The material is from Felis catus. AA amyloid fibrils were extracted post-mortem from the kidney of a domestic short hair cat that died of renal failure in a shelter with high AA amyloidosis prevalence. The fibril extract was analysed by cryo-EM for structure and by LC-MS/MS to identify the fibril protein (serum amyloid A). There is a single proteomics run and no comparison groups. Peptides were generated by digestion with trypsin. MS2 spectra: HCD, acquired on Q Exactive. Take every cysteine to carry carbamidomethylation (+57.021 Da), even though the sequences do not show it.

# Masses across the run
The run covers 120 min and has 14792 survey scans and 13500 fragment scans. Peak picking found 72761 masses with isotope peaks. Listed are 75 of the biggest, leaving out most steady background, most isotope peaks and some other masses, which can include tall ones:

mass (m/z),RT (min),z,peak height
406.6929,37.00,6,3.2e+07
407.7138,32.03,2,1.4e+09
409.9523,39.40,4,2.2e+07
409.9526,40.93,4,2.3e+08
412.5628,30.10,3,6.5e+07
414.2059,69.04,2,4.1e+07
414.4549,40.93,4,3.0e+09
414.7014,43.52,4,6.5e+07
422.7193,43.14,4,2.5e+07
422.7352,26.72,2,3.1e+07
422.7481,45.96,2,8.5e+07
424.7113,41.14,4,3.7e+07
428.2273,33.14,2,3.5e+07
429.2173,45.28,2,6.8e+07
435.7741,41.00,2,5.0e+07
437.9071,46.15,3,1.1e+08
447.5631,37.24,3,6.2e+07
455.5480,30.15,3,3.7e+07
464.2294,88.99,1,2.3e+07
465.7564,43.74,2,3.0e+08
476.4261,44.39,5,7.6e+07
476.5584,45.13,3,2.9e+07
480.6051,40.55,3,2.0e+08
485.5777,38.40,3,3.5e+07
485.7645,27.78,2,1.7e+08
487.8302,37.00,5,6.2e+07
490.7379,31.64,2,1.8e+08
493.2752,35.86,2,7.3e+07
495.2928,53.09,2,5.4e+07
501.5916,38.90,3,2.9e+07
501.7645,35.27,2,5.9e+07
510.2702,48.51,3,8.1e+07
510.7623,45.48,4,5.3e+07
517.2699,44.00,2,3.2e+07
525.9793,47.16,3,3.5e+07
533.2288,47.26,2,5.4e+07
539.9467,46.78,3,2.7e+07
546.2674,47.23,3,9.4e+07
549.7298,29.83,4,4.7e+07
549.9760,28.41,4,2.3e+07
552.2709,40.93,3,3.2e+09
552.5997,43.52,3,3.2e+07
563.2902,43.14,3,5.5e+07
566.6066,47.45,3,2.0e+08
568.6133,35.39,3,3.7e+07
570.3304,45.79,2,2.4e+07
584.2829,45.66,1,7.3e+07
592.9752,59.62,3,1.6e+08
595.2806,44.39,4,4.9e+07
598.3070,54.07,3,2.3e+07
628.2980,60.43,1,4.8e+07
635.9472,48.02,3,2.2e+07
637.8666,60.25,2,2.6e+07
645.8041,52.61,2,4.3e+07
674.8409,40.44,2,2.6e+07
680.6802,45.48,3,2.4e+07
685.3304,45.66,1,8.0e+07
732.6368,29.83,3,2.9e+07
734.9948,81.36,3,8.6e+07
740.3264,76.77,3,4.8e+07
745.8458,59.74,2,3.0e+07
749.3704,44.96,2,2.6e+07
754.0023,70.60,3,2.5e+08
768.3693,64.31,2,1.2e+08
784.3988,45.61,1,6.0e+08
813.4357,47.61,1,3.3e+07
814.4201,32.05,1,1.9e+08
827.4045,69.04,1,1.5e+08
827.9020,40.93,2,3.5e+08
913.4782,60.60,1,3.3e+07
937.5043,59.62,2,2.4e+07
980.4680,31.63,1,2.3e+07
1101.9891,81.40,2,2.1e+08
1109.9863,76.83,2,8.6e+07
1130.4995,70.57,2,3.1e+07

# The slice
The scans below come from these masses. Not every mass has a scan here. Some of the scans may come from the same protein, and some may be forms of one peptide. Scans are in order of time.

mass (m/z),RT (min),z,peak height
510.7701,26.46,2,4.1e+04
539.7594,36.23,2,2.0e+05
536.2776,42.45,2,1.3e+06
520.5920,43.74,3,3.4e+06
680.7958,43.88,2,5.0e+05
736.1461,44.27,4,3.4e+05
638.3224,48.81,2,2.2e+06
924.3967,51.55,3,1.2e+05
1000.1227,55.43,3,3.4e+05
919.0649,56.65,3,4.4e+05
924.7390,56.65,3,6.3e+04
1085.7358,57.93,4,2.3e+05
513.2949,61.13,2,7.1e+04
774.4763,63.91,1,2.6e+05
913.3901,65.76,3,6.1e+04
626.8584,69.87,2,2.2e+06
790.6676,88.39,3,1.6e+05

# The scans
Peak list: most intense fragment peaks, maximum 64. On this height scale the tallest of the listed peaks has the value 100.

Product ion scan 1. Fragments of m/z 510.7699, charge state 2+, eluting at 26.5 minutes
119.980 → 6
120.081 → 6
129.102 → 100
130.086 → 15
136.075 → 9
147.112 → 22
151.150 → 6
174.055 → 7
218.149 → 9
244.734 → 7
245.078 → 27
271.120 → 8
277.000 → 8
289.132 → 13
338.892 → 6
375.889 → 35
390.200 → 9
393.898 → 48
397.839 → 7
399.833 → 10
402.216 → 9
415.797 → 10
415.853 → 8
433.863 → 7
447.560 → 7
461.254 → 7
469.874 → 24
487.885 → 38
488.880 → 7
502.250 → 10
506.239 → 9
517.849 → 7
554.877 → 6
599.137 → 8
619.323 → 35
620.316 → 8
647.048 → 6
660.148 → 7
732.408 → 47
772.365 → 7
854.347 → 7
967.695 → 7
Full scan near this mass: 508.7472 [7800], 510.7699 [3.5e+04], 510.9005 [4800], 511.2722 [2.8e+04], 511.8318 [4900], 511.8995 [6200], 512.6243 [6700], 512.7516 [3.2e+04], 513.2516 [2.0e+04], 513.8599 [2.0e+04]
Identified fragments: y1 (147.11); y2 (218.15); y4 (506.24); y5 (619.32); y6 (732.41); b2 (289.13); b3 (402.22); y1-18 (129.10); y1-17 (130.09); b2-18 (271.12); p-17^2 (502.25)
Peptide candidates:
1. CKLICQAK 0.99
From: Peptidase M12B domain-containing protein (ADAMTS1, A0ABI7Y8T2)

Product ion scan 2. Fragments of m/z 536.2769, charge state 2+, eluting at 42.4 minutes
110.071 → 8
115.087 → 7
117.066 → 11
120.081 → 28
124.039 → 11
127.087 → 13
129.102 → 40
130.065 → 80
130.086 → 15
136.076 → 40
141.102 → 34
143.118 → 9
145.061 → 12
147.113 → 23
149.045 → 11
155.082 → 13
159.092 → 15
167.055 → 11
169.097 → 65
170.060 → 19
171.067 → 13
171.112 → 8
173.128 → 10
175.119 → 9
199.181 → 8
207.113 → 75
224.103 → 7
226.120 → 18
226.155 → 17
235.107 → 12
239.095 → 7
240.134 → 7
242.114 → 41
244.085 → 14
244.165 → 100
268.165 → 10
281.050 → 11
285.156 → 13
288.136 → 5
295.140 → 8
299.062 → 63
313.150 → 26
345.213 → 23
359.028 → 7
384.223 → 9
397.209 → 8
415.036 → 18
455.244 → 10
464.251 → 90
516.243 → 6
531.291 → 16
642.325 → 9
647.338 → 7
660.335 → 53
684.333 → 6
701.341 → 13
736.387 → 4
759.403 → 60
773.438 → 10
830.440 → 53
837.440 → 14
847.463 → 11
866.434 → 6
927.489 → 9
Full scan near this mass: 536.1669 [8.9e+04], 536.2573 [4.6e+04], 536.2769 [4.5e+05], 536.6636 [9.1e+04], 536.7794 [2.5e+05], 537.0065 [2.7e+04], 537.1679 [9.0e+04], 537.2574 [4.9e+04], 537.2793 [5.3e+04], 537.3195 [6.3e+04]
Identified fragments: y1 (147.11); y2 (244.17); y3 (345.21); y4 (531.29); y5 (660.34); y6 (759.40); y7 (830.44); y8 (927.49); y8^2 (464.25); b2 (145.06); b3 (242.11); b4 (313.15); y1-18 (129.10); y1-17 (130.09); y2-18 (226.16); y5-18 (642.33); y8-18^2 (455.24); b3-18 (224.10); b4-18 (295.14); a2 (117.07); a4 (285.16); internal GP-28 (127.09); internal PA-28 (141.10); internal AV-28 (143.12); internal GP (155.08); internal PA (169.10); internal AV (171.11); internal GPA (226.12); internal PAV (268.17); internal WT (288.14); internal PAVE (397.21); internal VEWT (516.24); internal PAVEWT (684.33); imm(W) (159.09)
Peptide candidates:
1. SGPAVEWTPK 0.99
From: Peptidase M12B domain-containing protein (ADAMTS1, A0ABI7Y8T2)

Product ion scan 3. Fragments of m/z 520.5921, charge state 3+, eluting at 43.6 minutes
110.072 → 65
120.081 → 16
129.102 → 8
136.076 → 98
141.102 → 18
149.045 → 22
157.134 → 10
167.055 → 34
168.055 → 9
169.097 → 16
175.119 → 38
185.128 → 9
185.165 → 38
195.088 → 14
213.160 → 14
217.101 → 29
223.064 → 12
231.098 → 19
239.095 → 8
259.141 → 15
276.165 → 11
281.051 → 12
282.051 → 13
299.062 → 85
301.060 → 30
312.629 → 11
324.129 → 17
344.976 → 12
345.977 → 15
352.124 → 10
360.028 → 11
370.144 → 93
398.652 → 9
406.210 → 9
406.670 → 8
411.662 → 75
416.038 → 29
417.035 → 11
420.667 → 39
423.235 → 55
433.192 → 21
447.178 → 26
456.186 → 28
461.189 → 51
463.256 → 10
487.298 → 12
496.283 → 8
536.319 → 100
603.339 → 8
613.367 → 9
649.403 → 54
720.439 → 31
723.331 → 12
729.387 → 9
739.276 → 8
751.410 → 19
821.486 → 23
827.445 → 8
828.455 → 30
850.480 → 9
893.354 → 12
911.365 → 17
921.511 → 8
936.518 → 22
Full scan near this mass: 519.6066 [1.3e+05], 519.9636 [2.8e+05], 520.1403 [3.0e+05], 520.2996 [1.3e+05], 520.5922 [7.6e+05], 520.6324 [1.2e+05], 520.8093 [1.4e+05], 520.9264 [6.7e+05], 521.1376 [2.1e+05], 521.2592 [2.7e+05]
Identified fragments: y1 (175.12); y2 (276.17); y3 (423.24); y4 (536.32); y5 (649.40); y6 (720.44); y7 (821.49); y8 (936.52); b2 (195.09); b3 (324.13); b4 (461.19); b4^2 (231.10); b5^2 (312.63); b6 (739.28); b6^2 (370.14); b7^2 (420.67); b8 (911.37); b8^2 (456.19); y2-17 (259.14); y3-17 (406.21); b7-18^2 (411.66); b8-18 (893.35); b8-18^2 (447.18); a4 (433.19); internal AI-28 (157.13); internal AI (185.13); imm(H) (110.07); imm(F) (120.08); imm(Y) (136.08)
Peptide candidates:
1. HGEHYDTAILFTR 0.99
From: Peptidase M12B domain-containing protein (ADAMTS1, A0ABI7Y8T2)
Looks chimeric with: APALVNAAVTYSKPR (3+, m/z 519.96): b2 (169.10); y4 (487.30); y6 (751.41); y7 (850.48); y8 (921.51)

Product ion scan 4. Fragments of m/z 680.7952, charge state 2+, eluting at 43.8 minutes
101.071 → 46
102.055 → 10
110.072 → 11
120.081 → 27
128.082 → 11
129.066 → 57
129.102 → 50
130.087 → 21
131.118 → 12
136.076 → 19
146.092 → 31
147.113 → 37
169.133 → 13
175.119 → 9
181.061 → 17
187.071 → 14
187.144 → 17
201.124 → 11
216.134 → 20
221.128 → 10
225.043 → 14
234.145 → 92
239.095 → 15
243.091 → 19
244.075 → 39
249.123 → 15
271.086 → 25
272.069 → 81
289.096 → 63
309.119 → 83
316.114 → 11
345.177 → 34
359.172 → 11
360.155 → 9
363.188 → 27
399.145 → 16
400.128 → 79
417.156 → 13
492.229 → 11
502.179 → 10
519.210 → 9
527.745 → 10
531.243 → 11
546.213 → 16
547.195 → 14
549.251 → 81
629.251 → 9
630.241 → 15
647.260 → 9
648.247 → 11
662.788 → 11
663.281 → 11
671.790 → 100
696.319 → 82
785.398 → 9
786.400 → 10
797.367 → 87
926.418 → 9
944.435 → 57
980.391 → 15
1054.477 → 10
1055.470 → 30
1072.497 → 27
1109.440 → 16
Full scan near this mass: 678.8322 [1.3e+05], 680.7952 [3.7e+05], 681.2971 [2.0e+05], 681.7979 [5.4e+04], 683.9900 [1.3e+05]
Identified fragments: y1 (147.11); y2 (234.15); y3 (363.19); y4 (492.23); y5 (549.25); y6 (696.32); y7 (797.37); y8 (944.44); y9 (1072.50); b2 (289.10); b3 (417.16); y1-18 (129.10); y1-17 (130.09); y2-18 (216.13); y3-18 (345.18); y5-18 (531.24); y8-18 (926.42); y9-18 (1054.48); y9-17 (1055.47); y9-18^2 (527.75); b2-18 (271.09); b2-17 (272.07); b3-18 (399.15); b3-17 (400.13); b4-18 (546.21); b4-17 (547.20); b5-18 (647.26); b5-17 (648.25); b8-18 (980.39); b9-18 (1109.44); a1 (101.07); p-18^2 (671.79); internal GE (187.07); internal FT-28 (221.13); internal FT (249.12); internal GEE (316.11); imm(E) (102.06); imm(F) (120.08)
Peptide candidates:
1. QCQFTFGEESK 0.99
From: Peptidase M12B domain-containing protein (ADAMTS1, A0ABI7Y8T2)

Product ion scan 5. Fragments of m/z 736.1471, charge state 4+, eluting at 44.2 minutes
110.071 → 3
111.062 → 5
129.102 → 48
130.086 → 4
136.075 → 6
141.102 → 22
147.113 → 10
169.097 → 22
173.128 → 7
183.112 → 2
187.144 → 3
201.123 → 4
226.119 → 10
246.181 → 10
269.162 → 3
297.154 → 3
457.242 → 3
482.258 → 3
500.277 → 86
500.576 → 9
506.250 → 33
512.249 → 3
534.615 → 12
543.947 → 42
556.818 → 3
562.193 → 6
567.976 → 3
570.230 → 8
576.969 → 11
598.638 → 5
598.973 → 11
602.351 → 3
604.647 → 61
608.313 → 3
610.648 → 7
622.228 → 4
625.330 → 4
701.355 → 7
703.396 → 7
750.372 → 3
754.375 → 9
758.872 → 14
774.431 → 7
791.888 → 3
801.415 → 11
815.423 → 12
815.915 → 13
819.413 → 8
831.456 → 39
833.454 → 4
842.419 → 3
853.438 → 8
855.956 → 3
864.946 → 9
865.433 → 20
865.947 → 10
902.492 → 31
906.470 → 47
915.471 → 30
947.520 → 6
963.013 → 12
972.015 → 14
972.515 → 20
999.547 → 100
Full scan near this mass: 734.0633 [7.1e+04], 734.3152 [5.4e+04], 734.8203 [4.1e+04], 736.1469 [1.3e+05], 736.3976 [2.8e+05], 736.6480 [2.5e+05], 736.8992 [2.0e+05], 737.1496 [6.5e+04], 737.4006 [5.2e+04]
Identified fragments: y1 (147.11); y2 (246.18); y5 (602.35); y6 (703.40); y7 (774.43); y8 (831.46); y9 (902.49); y10 (999.55); y10^2 (500.28); y11^2 (556.82); b9 (819.41); b10 (947.52); b14^2 (701.36); b15^2 (758.87); b15^3 (506.25); b16^3 (543.95); b17^2 (864.95); b17^3 (576.97); b18^2 (915.47); b18^3 (610.65); b19^2 (972.02); y1-18 (129.10); y1-17 (130.09); b9-18 (801.42); b18-18^2 (906.47); b19-18^2 (963.01); internal PA-28 (141.10); internal PA (169.10); internal VT-28 (173.13); internal VT-18 (183.11); internal VT (201.12); internal PAG (226.12); internal PAGA (297.15); internal PAGATN (512.25); internal PGYHD (570.23); imm(H) (110.07); imm(Y) (136.08); b19^2 isotope (972.52)
Peptide candidates:
1. KTSGSVTSAKPGYHDIVTIPAGATNIEVK 0.99
From: Peptidase M12B domain-containing protein (ADAMTS1, A0ABI7Y8T2)

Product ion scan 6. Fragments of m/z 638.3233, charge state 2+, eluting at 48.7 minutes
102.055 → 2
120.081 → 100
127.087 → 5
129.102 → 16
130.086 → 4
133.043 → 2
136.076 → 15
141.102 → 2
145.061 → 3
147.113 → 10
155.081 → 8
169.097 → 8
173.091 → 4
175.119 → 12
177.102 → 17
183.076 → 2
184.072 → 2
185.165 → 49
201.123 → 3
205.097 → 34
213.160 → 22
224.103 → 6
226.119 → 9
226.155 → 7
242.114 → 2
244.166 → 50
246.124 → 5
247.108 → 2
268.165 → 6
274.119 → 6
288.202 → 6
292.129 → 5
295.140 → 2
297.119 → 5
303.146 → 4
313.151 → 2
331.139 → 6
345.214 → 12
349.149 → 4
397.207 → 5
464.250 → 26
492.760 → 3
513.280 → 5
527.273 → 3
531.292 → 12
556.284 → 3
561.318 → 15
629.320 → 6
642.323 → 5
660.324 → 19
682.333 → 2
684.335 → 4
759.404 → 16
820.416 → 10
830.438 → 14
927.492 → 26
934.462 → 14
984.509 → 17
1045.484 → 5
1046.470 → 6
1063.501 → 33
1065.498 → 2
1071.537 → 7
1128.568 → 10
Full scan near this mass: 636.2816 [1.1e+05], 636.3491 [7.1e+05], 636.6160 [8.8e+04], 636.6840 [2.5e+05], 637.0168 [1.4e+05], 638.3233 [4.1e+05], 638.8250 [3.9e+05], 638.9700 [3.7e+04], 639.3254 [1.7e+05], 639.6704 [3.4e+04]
Against scan 2, the neutral mass is about 204.09 Da heavier. Shared peaks include that scan's y1, y2, y3, y4, y6, y7, y8 and y8^2. Moved by the same mass: scan 2's b2 to 349.15 (b4 here).
Identified fragments: y1 (147.11); y2 (244.17); y3 (345.21); y4 (531.29); y6 (759.40); y7 (830.44); y8 (927.49); y8^2 (464.25); y9 (984.51); y9^2 (492.76); y10 (1071.54); y11 (1128.57); b2 (205.10); b3 (292.13); b4 (349.15); y1-18 (129.10); y1-17 (130.09); y2-18 (226.16); y4-18 (513.28); y5-18 (642.32); y10-18^2 (527.27); b3-18 (274.12); b4-18 (331.14); a2 (177.10); p-18^2 (629.32); internal GP-28 (127.09); internal PA-28 (141.10); internal GS (145.06); internal GP (155.08); internal PA (169.10); internal SGP-18 (224.10); internal GPA (226.12); internal SGP (242.11); internal PAV (268.17); internal SGPA (313.15); internal PAVE (397.21); internal PAVEWT (684.34); imm(E) (102.06); imm(F) (120.08)
Peptide candidates:
1. FGSGPAVEWTPK 0.99
From: Peptidase M12B domain-containing protein (ADAMTS1, A0ABI7Y8T2)

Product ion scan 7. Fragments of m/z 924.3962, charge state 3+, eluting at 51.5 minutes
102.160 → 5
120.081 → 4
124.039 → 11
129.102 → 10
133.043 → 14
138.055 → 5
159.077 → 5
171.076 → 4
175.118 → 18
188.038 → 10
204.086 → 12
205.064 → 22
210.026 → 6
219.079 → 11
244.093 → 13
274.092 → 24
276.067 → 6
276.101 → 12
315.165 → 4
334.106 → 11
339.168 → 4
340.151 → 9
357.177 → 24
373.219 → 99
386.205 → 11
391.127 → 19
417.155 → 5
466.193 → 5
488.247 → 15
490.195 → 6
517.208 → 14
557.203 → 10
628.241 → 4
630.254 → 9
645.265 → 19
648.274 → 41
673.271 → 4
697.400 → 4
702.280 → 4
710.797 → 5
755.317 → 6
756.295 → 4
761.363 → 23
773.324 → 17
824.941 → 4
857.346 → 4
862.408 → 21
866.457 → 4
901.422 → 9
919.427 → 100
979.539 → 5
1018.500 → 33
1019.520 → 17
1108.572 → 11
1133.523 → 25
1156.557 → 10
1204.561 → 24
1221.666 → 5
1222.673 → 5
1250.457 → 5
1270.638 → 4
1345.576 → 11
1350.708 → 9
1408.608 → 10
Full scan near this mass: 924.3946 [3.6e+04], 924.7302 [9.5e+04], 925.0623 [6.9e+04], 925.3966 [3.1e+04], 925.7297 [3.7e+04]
Identified fragments: y1 (175.12); y3 (373.22); y4 (488.25); y5 (648.27); y6 (761.36); y7 (862.41); y8 (919.43); y9 (1018.50); y10 (1133.52); y11 (1204.56); y13 (1408.61); b2 (244.09); b3 (357.18); b4 (517.21); b6 (645.27); b7 (773.32); y8-18 (901.42); b3-18 (339.17); b3-17 (340.15); b5-17 (557.20); b6-17 (628.24); b7-18 (755.32); b7-17 (756.30); b8-17 (857.35); internal GT (159.08); internal GM(+15.99) (205.06); internal M(+15.99)A (219.08); internal CD (276.07); internal GM(+15.99)A (276.10); internal M(+15.99)AD (334.11); internal GM(+15.99)AD (391.13); internal CGAQ (417.16); internal CDTL (490.20); imm(C(cam)) (133.04)
Peptide candidates:
1. QDLCGAQTCDTLGM(+15.99)ADVGTICDPTR 0.99
From: Peptidase M12B domain-containing protein (ADAMTS1, A0ABI7Y8T2)

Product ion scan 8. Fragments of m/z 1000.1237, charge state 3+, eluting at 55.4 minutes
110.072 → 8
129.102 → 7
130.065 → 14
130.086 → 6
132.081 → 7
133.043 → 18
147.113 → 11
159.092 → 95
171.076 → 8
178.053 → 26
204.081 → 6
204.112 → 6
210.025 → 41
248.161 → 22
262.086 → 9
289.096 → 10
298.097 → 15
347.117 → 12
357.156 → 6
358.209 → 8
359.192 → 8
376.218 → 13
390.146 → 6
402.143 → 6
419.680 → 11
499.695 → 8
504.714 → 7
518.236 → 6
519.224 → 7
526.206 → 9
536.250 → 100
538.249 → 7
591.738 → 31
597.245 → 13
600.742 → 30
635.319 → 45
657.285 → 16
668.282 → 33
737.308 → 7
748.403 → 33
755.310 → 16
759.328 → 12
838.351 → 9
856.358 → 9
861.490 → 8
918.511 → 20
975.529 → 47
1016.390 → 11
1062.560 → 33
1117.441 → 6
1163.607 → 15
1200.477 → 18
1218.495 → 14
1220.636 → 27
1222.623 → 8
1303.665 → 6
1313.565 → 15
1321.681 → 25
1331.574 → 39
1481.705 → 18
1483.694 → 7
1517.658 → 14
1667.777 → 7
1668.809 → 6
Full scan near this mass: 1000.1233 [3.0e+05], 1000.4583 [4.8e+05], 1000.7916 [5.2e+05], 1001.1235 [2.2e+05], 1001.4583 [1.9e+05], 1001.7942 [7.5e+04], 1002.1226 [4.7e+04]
Identified fragments: y1 (147.11); y2 (248.16); y3 (376.22); y4 (536.25); y5 (635.32); y6 (748.40); y7 (861.49); y8 (918.51); y9 (975.53); y10 (1062.56); y11 (1163.61); y12 (1220.64); y13 (1321.68); y14 (1481.71); y15 (1667.78); b2 (298.10); b4 (526.21); b5 (597.25); b6 (668.28); b7 (755.31); b8 (856.36); b9 (1016.39); b10 (1117.44); b11 (1218.50); b12 (1331.57); b13 (1517.66); b13^2 (759.33); y1-18 (129.10); y1-17 (130.09); y3-18 (358.21); y3-17 (359.19); y4-18 (518.24); y4-17 (519.22); y13-18 (1303.67); b7-18 (737.31); b8-18 (838.35); b8-18^2 (419.68); b9-18^2 (499.70); b11-18 (1200.48); b11-18^2 (600.74); b12-18 (1313.57); b12-18^2 (657.29); internal TC (262.09); internal CQ (289.10); internal WC (347.12); internal CQT (390.15); imm(H) (110.07); imm(C(cam)) (133.04); imm(W) (159.09)
Peptide candidates:
1. HCLDAASTCTTLWCTGTSGGLLVCQTK 0.99
From: Peptidase M12B domain-containing protein (ADAMTS1, A0ABI7Y8T2)

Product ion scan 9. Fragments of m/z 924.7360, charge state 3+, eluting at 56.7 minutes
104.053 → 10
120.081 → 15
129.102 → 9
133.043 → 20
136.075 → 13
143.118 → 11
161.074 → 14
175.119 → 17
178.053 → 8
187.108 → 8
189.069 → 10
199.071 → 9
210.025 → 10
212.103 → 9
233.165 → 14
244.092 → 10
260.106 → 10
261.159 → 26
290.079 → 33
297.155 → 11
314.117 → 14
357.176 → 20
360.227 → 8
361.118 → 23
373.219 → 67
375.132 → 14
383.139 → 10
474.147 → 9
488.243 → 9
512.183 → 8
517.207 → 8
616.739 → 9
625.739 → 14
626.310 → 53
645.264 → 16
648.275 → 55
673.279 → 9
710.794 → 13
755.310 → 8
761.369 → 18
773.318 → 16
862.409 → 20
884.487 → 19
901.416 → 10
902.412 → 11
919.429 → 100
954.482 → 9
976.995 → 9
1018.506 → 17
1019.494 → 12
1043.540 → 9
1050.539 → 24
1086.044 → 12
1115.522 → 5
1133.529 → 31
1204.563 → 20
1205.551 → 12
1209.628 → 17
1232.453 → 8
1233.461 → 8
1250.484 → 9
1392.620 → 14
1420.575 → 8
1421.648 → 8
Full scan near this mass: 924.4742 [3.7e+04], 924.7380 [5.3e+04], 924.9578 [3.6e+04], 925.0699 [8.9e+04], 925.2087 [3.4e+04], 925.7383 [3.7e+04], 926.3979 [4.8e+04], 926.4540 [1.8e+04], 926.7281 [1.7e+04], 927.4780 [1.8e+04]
Identified fragments: y1 (175.12); y3 (373.22); y4 (488.24); y5 (648.28); y6 (761.37); y7 (862.41); y8 (919.43); y9 (1018.51); y10 (1133.53); y11 (1204.56); b2 (244.09); b3 (357.18); b4 (517.21); b6 (645.26); b7 (773.32); b11 (1250.48); b13 (1420.58); y8-18 (901.42); y8-17 (902.41); y10-18 (1115.52); b7-18 (755.31); b11-18 (1232.45); b11-17 (1233.46); imm(M) (104.05); imm(C(cam)) (133.04)
Peptide candidates:
1. QDLCGAQTCDTLGM(+15.99)ADVGTICDPTR with an M+1 precursor 0.90
From: Peptidase M12B domain-containing protein (ADAMTS1, A0ABI7Y8T2)

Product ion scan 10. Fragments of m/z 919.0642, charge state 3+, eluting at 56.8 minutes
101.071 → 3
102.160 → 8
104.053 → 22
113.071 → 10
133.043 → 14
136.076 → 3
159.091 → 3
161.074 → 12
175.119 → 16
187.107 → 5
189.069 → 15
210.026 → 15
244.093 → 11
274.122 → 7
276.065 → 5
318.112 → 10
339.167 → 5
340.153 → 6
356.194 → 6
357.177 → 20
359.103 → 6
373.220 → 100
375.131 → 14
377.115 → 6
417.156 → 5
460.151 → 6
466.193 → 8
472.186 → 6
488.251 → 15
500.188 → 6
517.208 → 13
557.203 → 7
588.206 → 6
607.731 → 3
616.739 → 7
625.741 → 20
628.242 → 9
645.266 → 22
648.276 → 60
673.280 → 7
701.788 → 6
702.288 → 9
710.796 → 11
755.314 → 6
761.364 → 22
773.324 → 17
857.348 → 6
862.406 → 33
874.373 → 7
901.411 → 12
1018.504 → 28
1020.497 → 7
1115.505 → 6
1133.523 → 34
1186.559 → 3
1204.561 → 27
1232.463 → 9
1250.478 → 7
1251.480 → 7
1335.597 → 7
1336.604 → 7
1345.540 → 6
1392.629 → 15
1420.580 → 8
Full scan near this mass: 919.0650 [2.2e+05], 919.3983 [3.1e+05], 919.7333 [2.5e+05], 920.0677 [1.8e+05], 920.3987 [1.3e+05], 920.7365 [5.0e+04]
Relative to scan 7, this peptide measures about 16.00 Da lighter. Recurring here: that scan's y3, y4, y5, y6, y7, y9, y10 and y11. Moved by the same mass: that scan's y13 to 1392.63.
Identified fragments: y1 (175.12); y3 (373.22); y4 (488.25); y5 (648.28); y6 (761.36); y7 (862.41); y9 (1018.50); y10 (1133.52); y11 (1204.56); y12 (1335.60); y13 (1392.63); b2 (244.09); b3 (357.18); b4 (517.21); b6 (645.27); b7 (773.32); b8 (874.37); b11 (1250.48); b13 (1420.58); y3-17 (356.19); y8-18 (901.41); y10-18 (1115.51); y11-18 (1186.56); b3-18 (339.17); b3-17 (340.15); b4-17 (500.19); b5-17 (557.20); b6-17 (628.24); b7-18 (755.31); b8-17 (857.35); b11-18 (1232.46); b12-18 (1345.54); a1 (101.07); internal GM-28 (161.07); internal GM (189.07); internal LC (274.12); internal CD (276.07); internal MAD (318.11); internal TCD-18 (359.10); internal GMAD (375.13); internal TCD (377.12); internal CGAQ (417.16); imm(M) (104.05); imm(C(cam)) (133.04); b11 isotope (1251.48); y12 isotope (1336.60)
Peptide candidates:
1. QDLCGAQTCDTLGMADVGTICDPTR 0.99
From: Peptidase M12B domain-containing protein (ADAMTS1, A0ABI7Y8T2)

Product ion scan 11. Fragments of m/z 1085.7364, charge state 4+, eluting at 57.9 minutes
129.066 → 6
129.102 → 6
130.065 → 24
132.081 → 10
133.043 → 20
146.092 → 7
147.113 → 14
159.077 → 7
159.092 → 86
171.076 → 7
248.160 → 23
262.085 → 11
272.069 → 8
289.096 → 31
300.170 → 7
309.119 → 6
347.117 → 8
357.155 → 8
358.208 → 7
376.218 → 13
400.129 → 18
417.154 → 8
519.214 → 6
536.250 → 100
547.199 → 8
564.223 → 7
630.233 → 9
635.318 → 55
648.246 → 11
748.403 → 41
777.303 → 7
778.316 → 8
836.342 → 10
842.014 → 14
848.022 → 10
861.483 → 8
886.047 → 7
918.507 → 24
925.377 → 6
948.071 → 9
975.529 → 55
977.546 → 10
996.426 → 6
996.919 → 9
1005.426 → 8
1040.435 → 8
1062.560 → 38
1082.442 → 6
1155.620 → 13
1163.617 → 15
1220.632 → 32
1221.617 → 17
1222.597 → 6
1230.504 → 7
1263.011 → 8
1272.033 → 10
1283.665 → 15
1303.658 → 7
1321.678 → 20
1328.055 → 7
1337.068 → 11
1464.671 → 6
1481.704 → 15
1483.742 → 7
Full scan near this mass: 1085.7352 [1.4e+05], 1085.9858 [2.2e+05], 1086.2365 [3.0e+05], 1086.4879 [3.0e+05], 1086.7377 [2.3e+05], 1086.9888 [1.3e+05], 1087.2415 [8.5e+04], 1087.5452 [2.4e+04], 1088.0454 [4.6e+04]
Against scan 8, the neutral mass is about 1341.57 Da heavier. Recurring here: that scan's y7, y8, y9, y10, y11, y12, y13 and y14.
Identified fragments: y1 (147.11); y2 (248.16); y3 (376.22); y4 (536.25); y5 (635.32); y6 (748.40); y7 (861.48); y8 (918.51); y9 (975.53); y10 (1062.56); y11 (1163.62); y12 (1220.63); y13 (1321.68); y14 (1481.70); b2 (289.10); b3 (417.15); b4 (564.22); b17^2 (1005.43); b23^2 (1337.07); y1-18 (129.10); y3-18 (358.21); y13-18 (1303.66); y14-17 (1464.67); b2-17 (272.07); b3-17 (400.13); b4-17 (547.20); b5-17 (648.25); b15-18^2 (925.38); b17-18^2 (996.43); b17-17^2 (996.92); b18-17^2 (1040.44); b23-18^2 (1328.06); internal AS (159.08); internal TC (262.09); internal LW (300.17); internal WC (347.12); imm(C(cam)) (133.04); imm(W) (159.09)
Peptide candidates:
1. QCQFTFGEESKHCLDAASTCTTLWCTGTSGGLLVCQTK 0.99
From: Peptidase M12B domain-containing protein (ADAMTS1, A0ABI7Y8T2)

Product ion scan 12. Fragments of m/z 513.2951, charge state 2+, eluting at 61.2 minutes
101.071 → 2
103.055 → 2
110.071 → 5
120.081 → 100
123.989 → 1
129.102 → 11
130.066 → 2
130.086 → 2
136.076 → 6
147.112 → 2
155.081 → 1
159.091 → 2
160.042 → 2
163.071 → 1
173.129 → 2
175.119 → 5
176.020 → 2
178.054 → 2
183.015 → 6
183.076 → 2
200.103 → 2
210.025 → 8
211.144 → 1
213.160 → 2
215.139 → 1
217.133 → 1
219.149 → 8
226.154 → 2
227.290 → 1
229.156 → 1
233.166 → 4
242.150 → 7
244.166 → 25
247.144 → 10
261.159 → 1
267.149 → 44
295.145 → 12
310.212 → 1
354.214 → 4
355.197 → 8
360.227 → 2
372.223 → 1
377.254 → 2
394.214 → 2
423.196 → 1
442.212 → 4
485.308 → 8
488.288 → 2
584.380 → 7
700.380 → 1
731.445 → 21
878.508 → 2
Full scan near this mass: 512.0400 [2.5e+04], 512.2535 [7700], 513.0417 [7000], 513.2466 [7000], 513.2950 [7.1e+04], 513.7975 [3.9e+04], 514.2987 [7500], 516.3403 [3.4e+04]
Identified fragments: y1 (147.11); y2 (244.17); y3 (372.22); y4 (485.31); y5 (584.38); y6 (731.45); y7 (878.51); b2 (295.15); b3 (442.21); y1-18 (129.10); y1-17 (130.09); y2-18 (226.15); y3-18 (354.21); y3-17 (355.20); a2 (267.15); internal VL (213.16); internal FV-28 (219.15); internal LQ (242.15); internal FV (247.14); internal FVL (360.23); internal FFV (394.21); internal FVLQ (488.29); imm(Q) (101.07); imm(F) (120.08)
Peptide candidates:
1. FFFVLQPK 0.99
From: Peptidase M12B domain-containing protein (ADAMTS1, A0ABI7Y8T2)

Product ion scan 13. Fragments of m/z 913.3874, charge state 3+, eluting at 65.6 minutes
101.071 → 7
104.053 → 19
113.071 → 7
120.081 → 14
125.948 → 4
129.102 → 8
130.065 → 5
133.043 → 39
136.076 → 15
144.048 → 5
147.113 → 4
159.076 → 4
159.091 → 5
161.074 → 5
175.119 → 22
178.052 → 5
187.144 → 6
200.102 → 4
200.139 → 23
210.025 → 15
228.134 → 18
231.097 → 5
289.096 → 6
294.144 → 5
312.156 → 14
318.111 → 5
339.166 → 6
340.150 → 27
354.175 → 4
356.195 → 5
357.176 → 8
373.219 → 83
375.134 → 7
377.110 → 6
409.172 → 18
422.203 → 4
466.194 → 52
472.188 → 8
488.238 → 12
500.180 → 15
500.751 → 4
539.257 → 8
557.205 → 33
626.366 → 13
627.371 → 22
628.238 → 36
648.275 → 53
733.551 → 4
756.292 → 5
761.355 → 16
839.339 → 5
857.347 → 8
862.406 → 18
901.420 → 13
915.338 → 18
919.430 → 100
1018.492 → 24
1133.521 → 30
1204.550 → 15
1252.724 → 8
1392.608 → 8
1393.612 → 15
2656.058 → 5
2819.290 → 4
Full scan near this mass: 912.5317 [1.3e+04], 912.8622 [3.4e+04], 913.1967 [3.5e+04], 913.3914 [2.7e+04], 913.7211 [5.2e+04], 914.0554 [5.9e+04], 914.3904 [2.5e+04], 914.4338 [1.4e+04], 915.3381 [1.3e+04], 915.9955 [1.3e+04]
Against scan 10, this peptide measures about 17.03 Da lighter. The peaks in common include that scan's y3, y5, y6, y7, y9, y10, y11 and y13. Shifted by that mass: scan 10's b3 to 340.15, b4 to 500.18, b6 to 628.24, b7 to 756.29, b8 to 857.35.
Identified fragments: y1 (175.12); y3 (373.22); y4 (488.24); y5 (648.28); y6 (761.36); y7 (862.41); y8 (919.43); y9 (1018.49); y10 (1133.52); y11 (1204.55); y13 (1392.61); b3 (340.15); b4 (500.18); b5 (557.21); b6 (628.24); b7 (756.29); b8 (857.35); y3-17 (356.20); y8-18 (901.42); y9-18^2 (500.75); b8-18 (839.34); a3 (312.16); a4 (472.19); internal GT (159.08); internal AQ (200.10); internal CGA (289.10); internal MAD (318.11); internal GMAD (375.13); internal TCD (377.11); imm(Q) (101.07); imm(M) (104.05); imm(C(cam)) (133.04)
Peptide candidates:
1. (-17.03)-QDLCGAQTCDTLGMADVGTICDPTR 0.99
From: Peptidase M12B domain-containing protein (ADAMTS1, A0ABI7Y8T2)

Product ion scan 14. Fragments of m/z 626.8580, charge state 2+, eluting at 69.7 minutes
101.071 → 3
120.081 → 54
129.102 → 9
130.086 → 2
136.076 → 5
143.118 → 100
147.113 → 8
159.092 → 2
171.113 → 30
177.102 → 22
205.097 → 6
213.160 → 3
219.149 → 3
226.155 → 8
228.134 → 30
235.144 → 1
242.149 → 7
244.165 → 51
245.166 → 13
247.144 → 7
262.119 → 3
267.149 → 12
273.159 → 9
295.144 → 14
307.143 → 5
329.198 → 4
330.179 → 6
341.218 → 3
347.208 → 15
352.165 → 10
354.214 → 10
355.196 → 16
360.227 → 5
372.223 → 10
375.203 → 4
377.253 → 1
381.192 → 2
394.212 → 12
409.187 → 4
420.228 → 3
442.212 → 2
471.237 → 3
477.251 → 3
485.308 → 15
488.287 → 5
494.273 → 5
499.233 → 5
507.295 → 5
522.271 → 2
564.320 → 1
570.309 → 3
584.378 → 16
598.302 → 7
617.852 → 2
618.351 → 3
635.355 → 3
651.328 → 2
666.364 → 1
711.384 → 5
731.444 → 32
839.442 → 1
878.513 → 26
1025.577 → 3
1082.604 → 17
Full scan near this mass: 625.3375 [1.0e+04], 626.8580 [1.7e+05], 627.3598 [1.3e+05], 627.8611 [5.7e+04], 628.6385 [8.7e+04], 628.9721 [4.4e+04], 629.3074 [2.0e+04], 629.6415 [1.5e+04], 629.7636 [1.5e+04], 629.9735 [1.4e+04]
Compared with scan 12, the neutral mass is about 227.13 Da heavier. Shared peaks include scan 12's y1, y2, y3, y4, y5, y6 and y7. Shifted by that mass: that scan's b2 to 522.27 (b5 here).
Identified fragments: y1 (147.11); y2 (244.17); y3 (372.22); y4 (485.31); y5 (584.38); y6 (731.44); y7 (878.51); y8 (1025.58); y9 (1082.60); b2 (171.11); b3 (228.13); b4 (375.20); b5 (522.27); y1-18 (129.10); y1-17 (130.09); y2-18 (226.16); y3-18 (354.21); y3-17 (355.20); b6-18 (651.33); a2 (143.12); a4 (347.21); a5 (494.27); p-18^2 (617.85); p-17^2 (618.35); internal GF-28 (177.10); internal GF (205.10); internal VL (213.16); internal FV-28 (219.15); internal LQ (242.15); internal FV (247.14); internal FF-28 (267.15); internal FF (295.14); internal VLQ (341.22); internal GFF (352.17); internal FVL (360.23); internal FFV (394.21); internal FFF (442.21); internal FVLQ (488.29); internal GFFF (499.23); internal FFVL (507.30); imm(Q) (101.07); imm(F) (120.08); y2 isotope (245.17)
Peptide candidates:
1. GIGFFFVLQPK 0.99
From: Peptidase M12B domain-containing protein (ADAMTS1, A0ABI7Y8T2)

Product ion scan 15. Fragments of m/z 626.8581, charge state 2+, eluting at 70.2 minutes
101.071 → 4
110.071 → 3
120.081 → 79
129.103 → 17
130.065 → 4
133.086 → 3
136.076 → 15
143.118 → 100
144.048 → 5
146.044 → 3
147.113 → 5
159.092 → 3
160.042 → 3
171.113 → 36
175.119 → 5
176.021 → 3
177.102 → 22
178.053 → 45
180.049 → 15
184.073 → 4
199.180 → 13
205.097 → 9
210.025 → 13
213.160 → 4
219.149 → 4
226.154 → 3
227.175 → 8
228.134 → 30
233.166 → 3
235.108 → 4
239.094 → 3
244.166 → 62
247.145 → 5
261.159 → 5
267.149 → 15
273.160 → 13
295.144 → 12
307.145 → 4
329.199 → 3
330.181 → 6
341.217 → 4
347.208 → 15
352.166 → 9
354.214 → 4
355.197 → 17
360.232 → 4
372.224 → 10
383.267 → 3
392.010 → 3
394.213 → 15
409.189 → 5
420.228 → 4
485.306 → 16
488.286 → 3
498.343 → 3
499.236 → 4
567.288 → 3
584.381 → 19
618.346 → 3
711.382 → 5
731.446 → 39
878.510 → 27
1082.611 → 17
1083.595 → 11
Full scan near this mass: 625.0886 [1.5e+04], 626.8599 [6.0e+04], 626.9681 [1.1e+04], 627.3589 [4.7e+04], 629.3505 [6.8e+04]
The same precursor as scan 14. Recurring here: scan 14's y1, y2, y3, y4, y5, y6, y7 and y9.
Identified fragments: y1 (147.11); y2 (244.17); y3 (372.22); y4 (485.31); y5 (584.38); y6 (731.45); y7 (878.51); y9 (1082.61); b2 (171.11); b3 (228.13); y1-18 (129.10); y2-18 (226.15); y3-18 (354.21); y3-17 (355.20); a2 (143.12); p-17^2 (618.35); internal GF-28 (177.10); internal GF (205.10); internal VL (213.16); internal FV-28 (219.15); internal FV (247.15); internal FF-28 (267.15); internal FF (295.14); internal VLQ (341.22); internal GFF (352.17); internal FFV (394.21); internal FVLQ (488.29); internal GFFF (499.24); imm(Q) (101.07); imm(F) (120.08)
Peptide candidates:
1. GIGFFFVLQPK 0.99
From: Peptidase M12B domain-containing protein (ADAMTS1, A0ABI7Y8T2)

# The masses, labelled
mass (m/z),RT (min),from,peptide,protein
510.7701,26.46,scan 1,CKLICQAK,ADAMTS1
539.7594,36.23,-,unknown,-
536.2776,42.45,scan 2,SGPAVEWTPK,ADAMTS1
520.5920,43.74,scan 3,HGEHYDTAILFTR,ADAMTS1
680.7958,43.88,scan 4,QCQFTFGEESK,ADAMTS1
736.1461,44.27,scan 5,KTSGSVTSAKPGYHDIVTIPAGATNIEVK,ADAMTS1
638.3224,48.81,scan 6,FGSGPAVEWTPK,ADAMTS1
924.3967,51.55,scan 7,QDLCGAQTCDTLGM(+15.99)ADVGTICDPTR,ADAMTS1
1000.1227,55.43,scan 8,HCLDAASTCTTLWCTGTSGGLLVCQTK,ADAMTS1
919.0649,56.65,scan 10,QDLCGAQTCDTLGMADVGTICDPTR,ADAMTS1
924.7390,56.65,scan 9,QDLCGAQTCDTLGM(+15.99)ADVGTICDPTR with an M+1 precursor,ADAMTS1
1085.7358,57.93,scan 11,QCQFTFGEESKHCLDAASTCTTLWCTGTSGGLLVCQTK,ADAMTS1
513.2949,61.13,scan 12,FFFVLQPK,ADAMTS1
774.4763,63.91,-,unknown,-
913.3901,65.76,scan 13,(-17.03)-QDLCGAQTCDTLGMADVGTICDPTR,ADAMTS1
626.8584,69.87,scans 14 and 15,GIGFFFVLQPK,ADAMTS1
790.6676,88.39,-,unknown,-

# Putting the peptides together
- Scans 1, 2, 3, 4, 5, 6, 7, 8, 9, 10, 11, 12, 13, 14 and 15: 11 peptides of Peptidase M12B domain-containing protein (ADAMTS1, A0ABI7Y8T2). These scans cover residues 349-386, 490-527, 640-651, 661-679 and 729-757 of its 970 residues.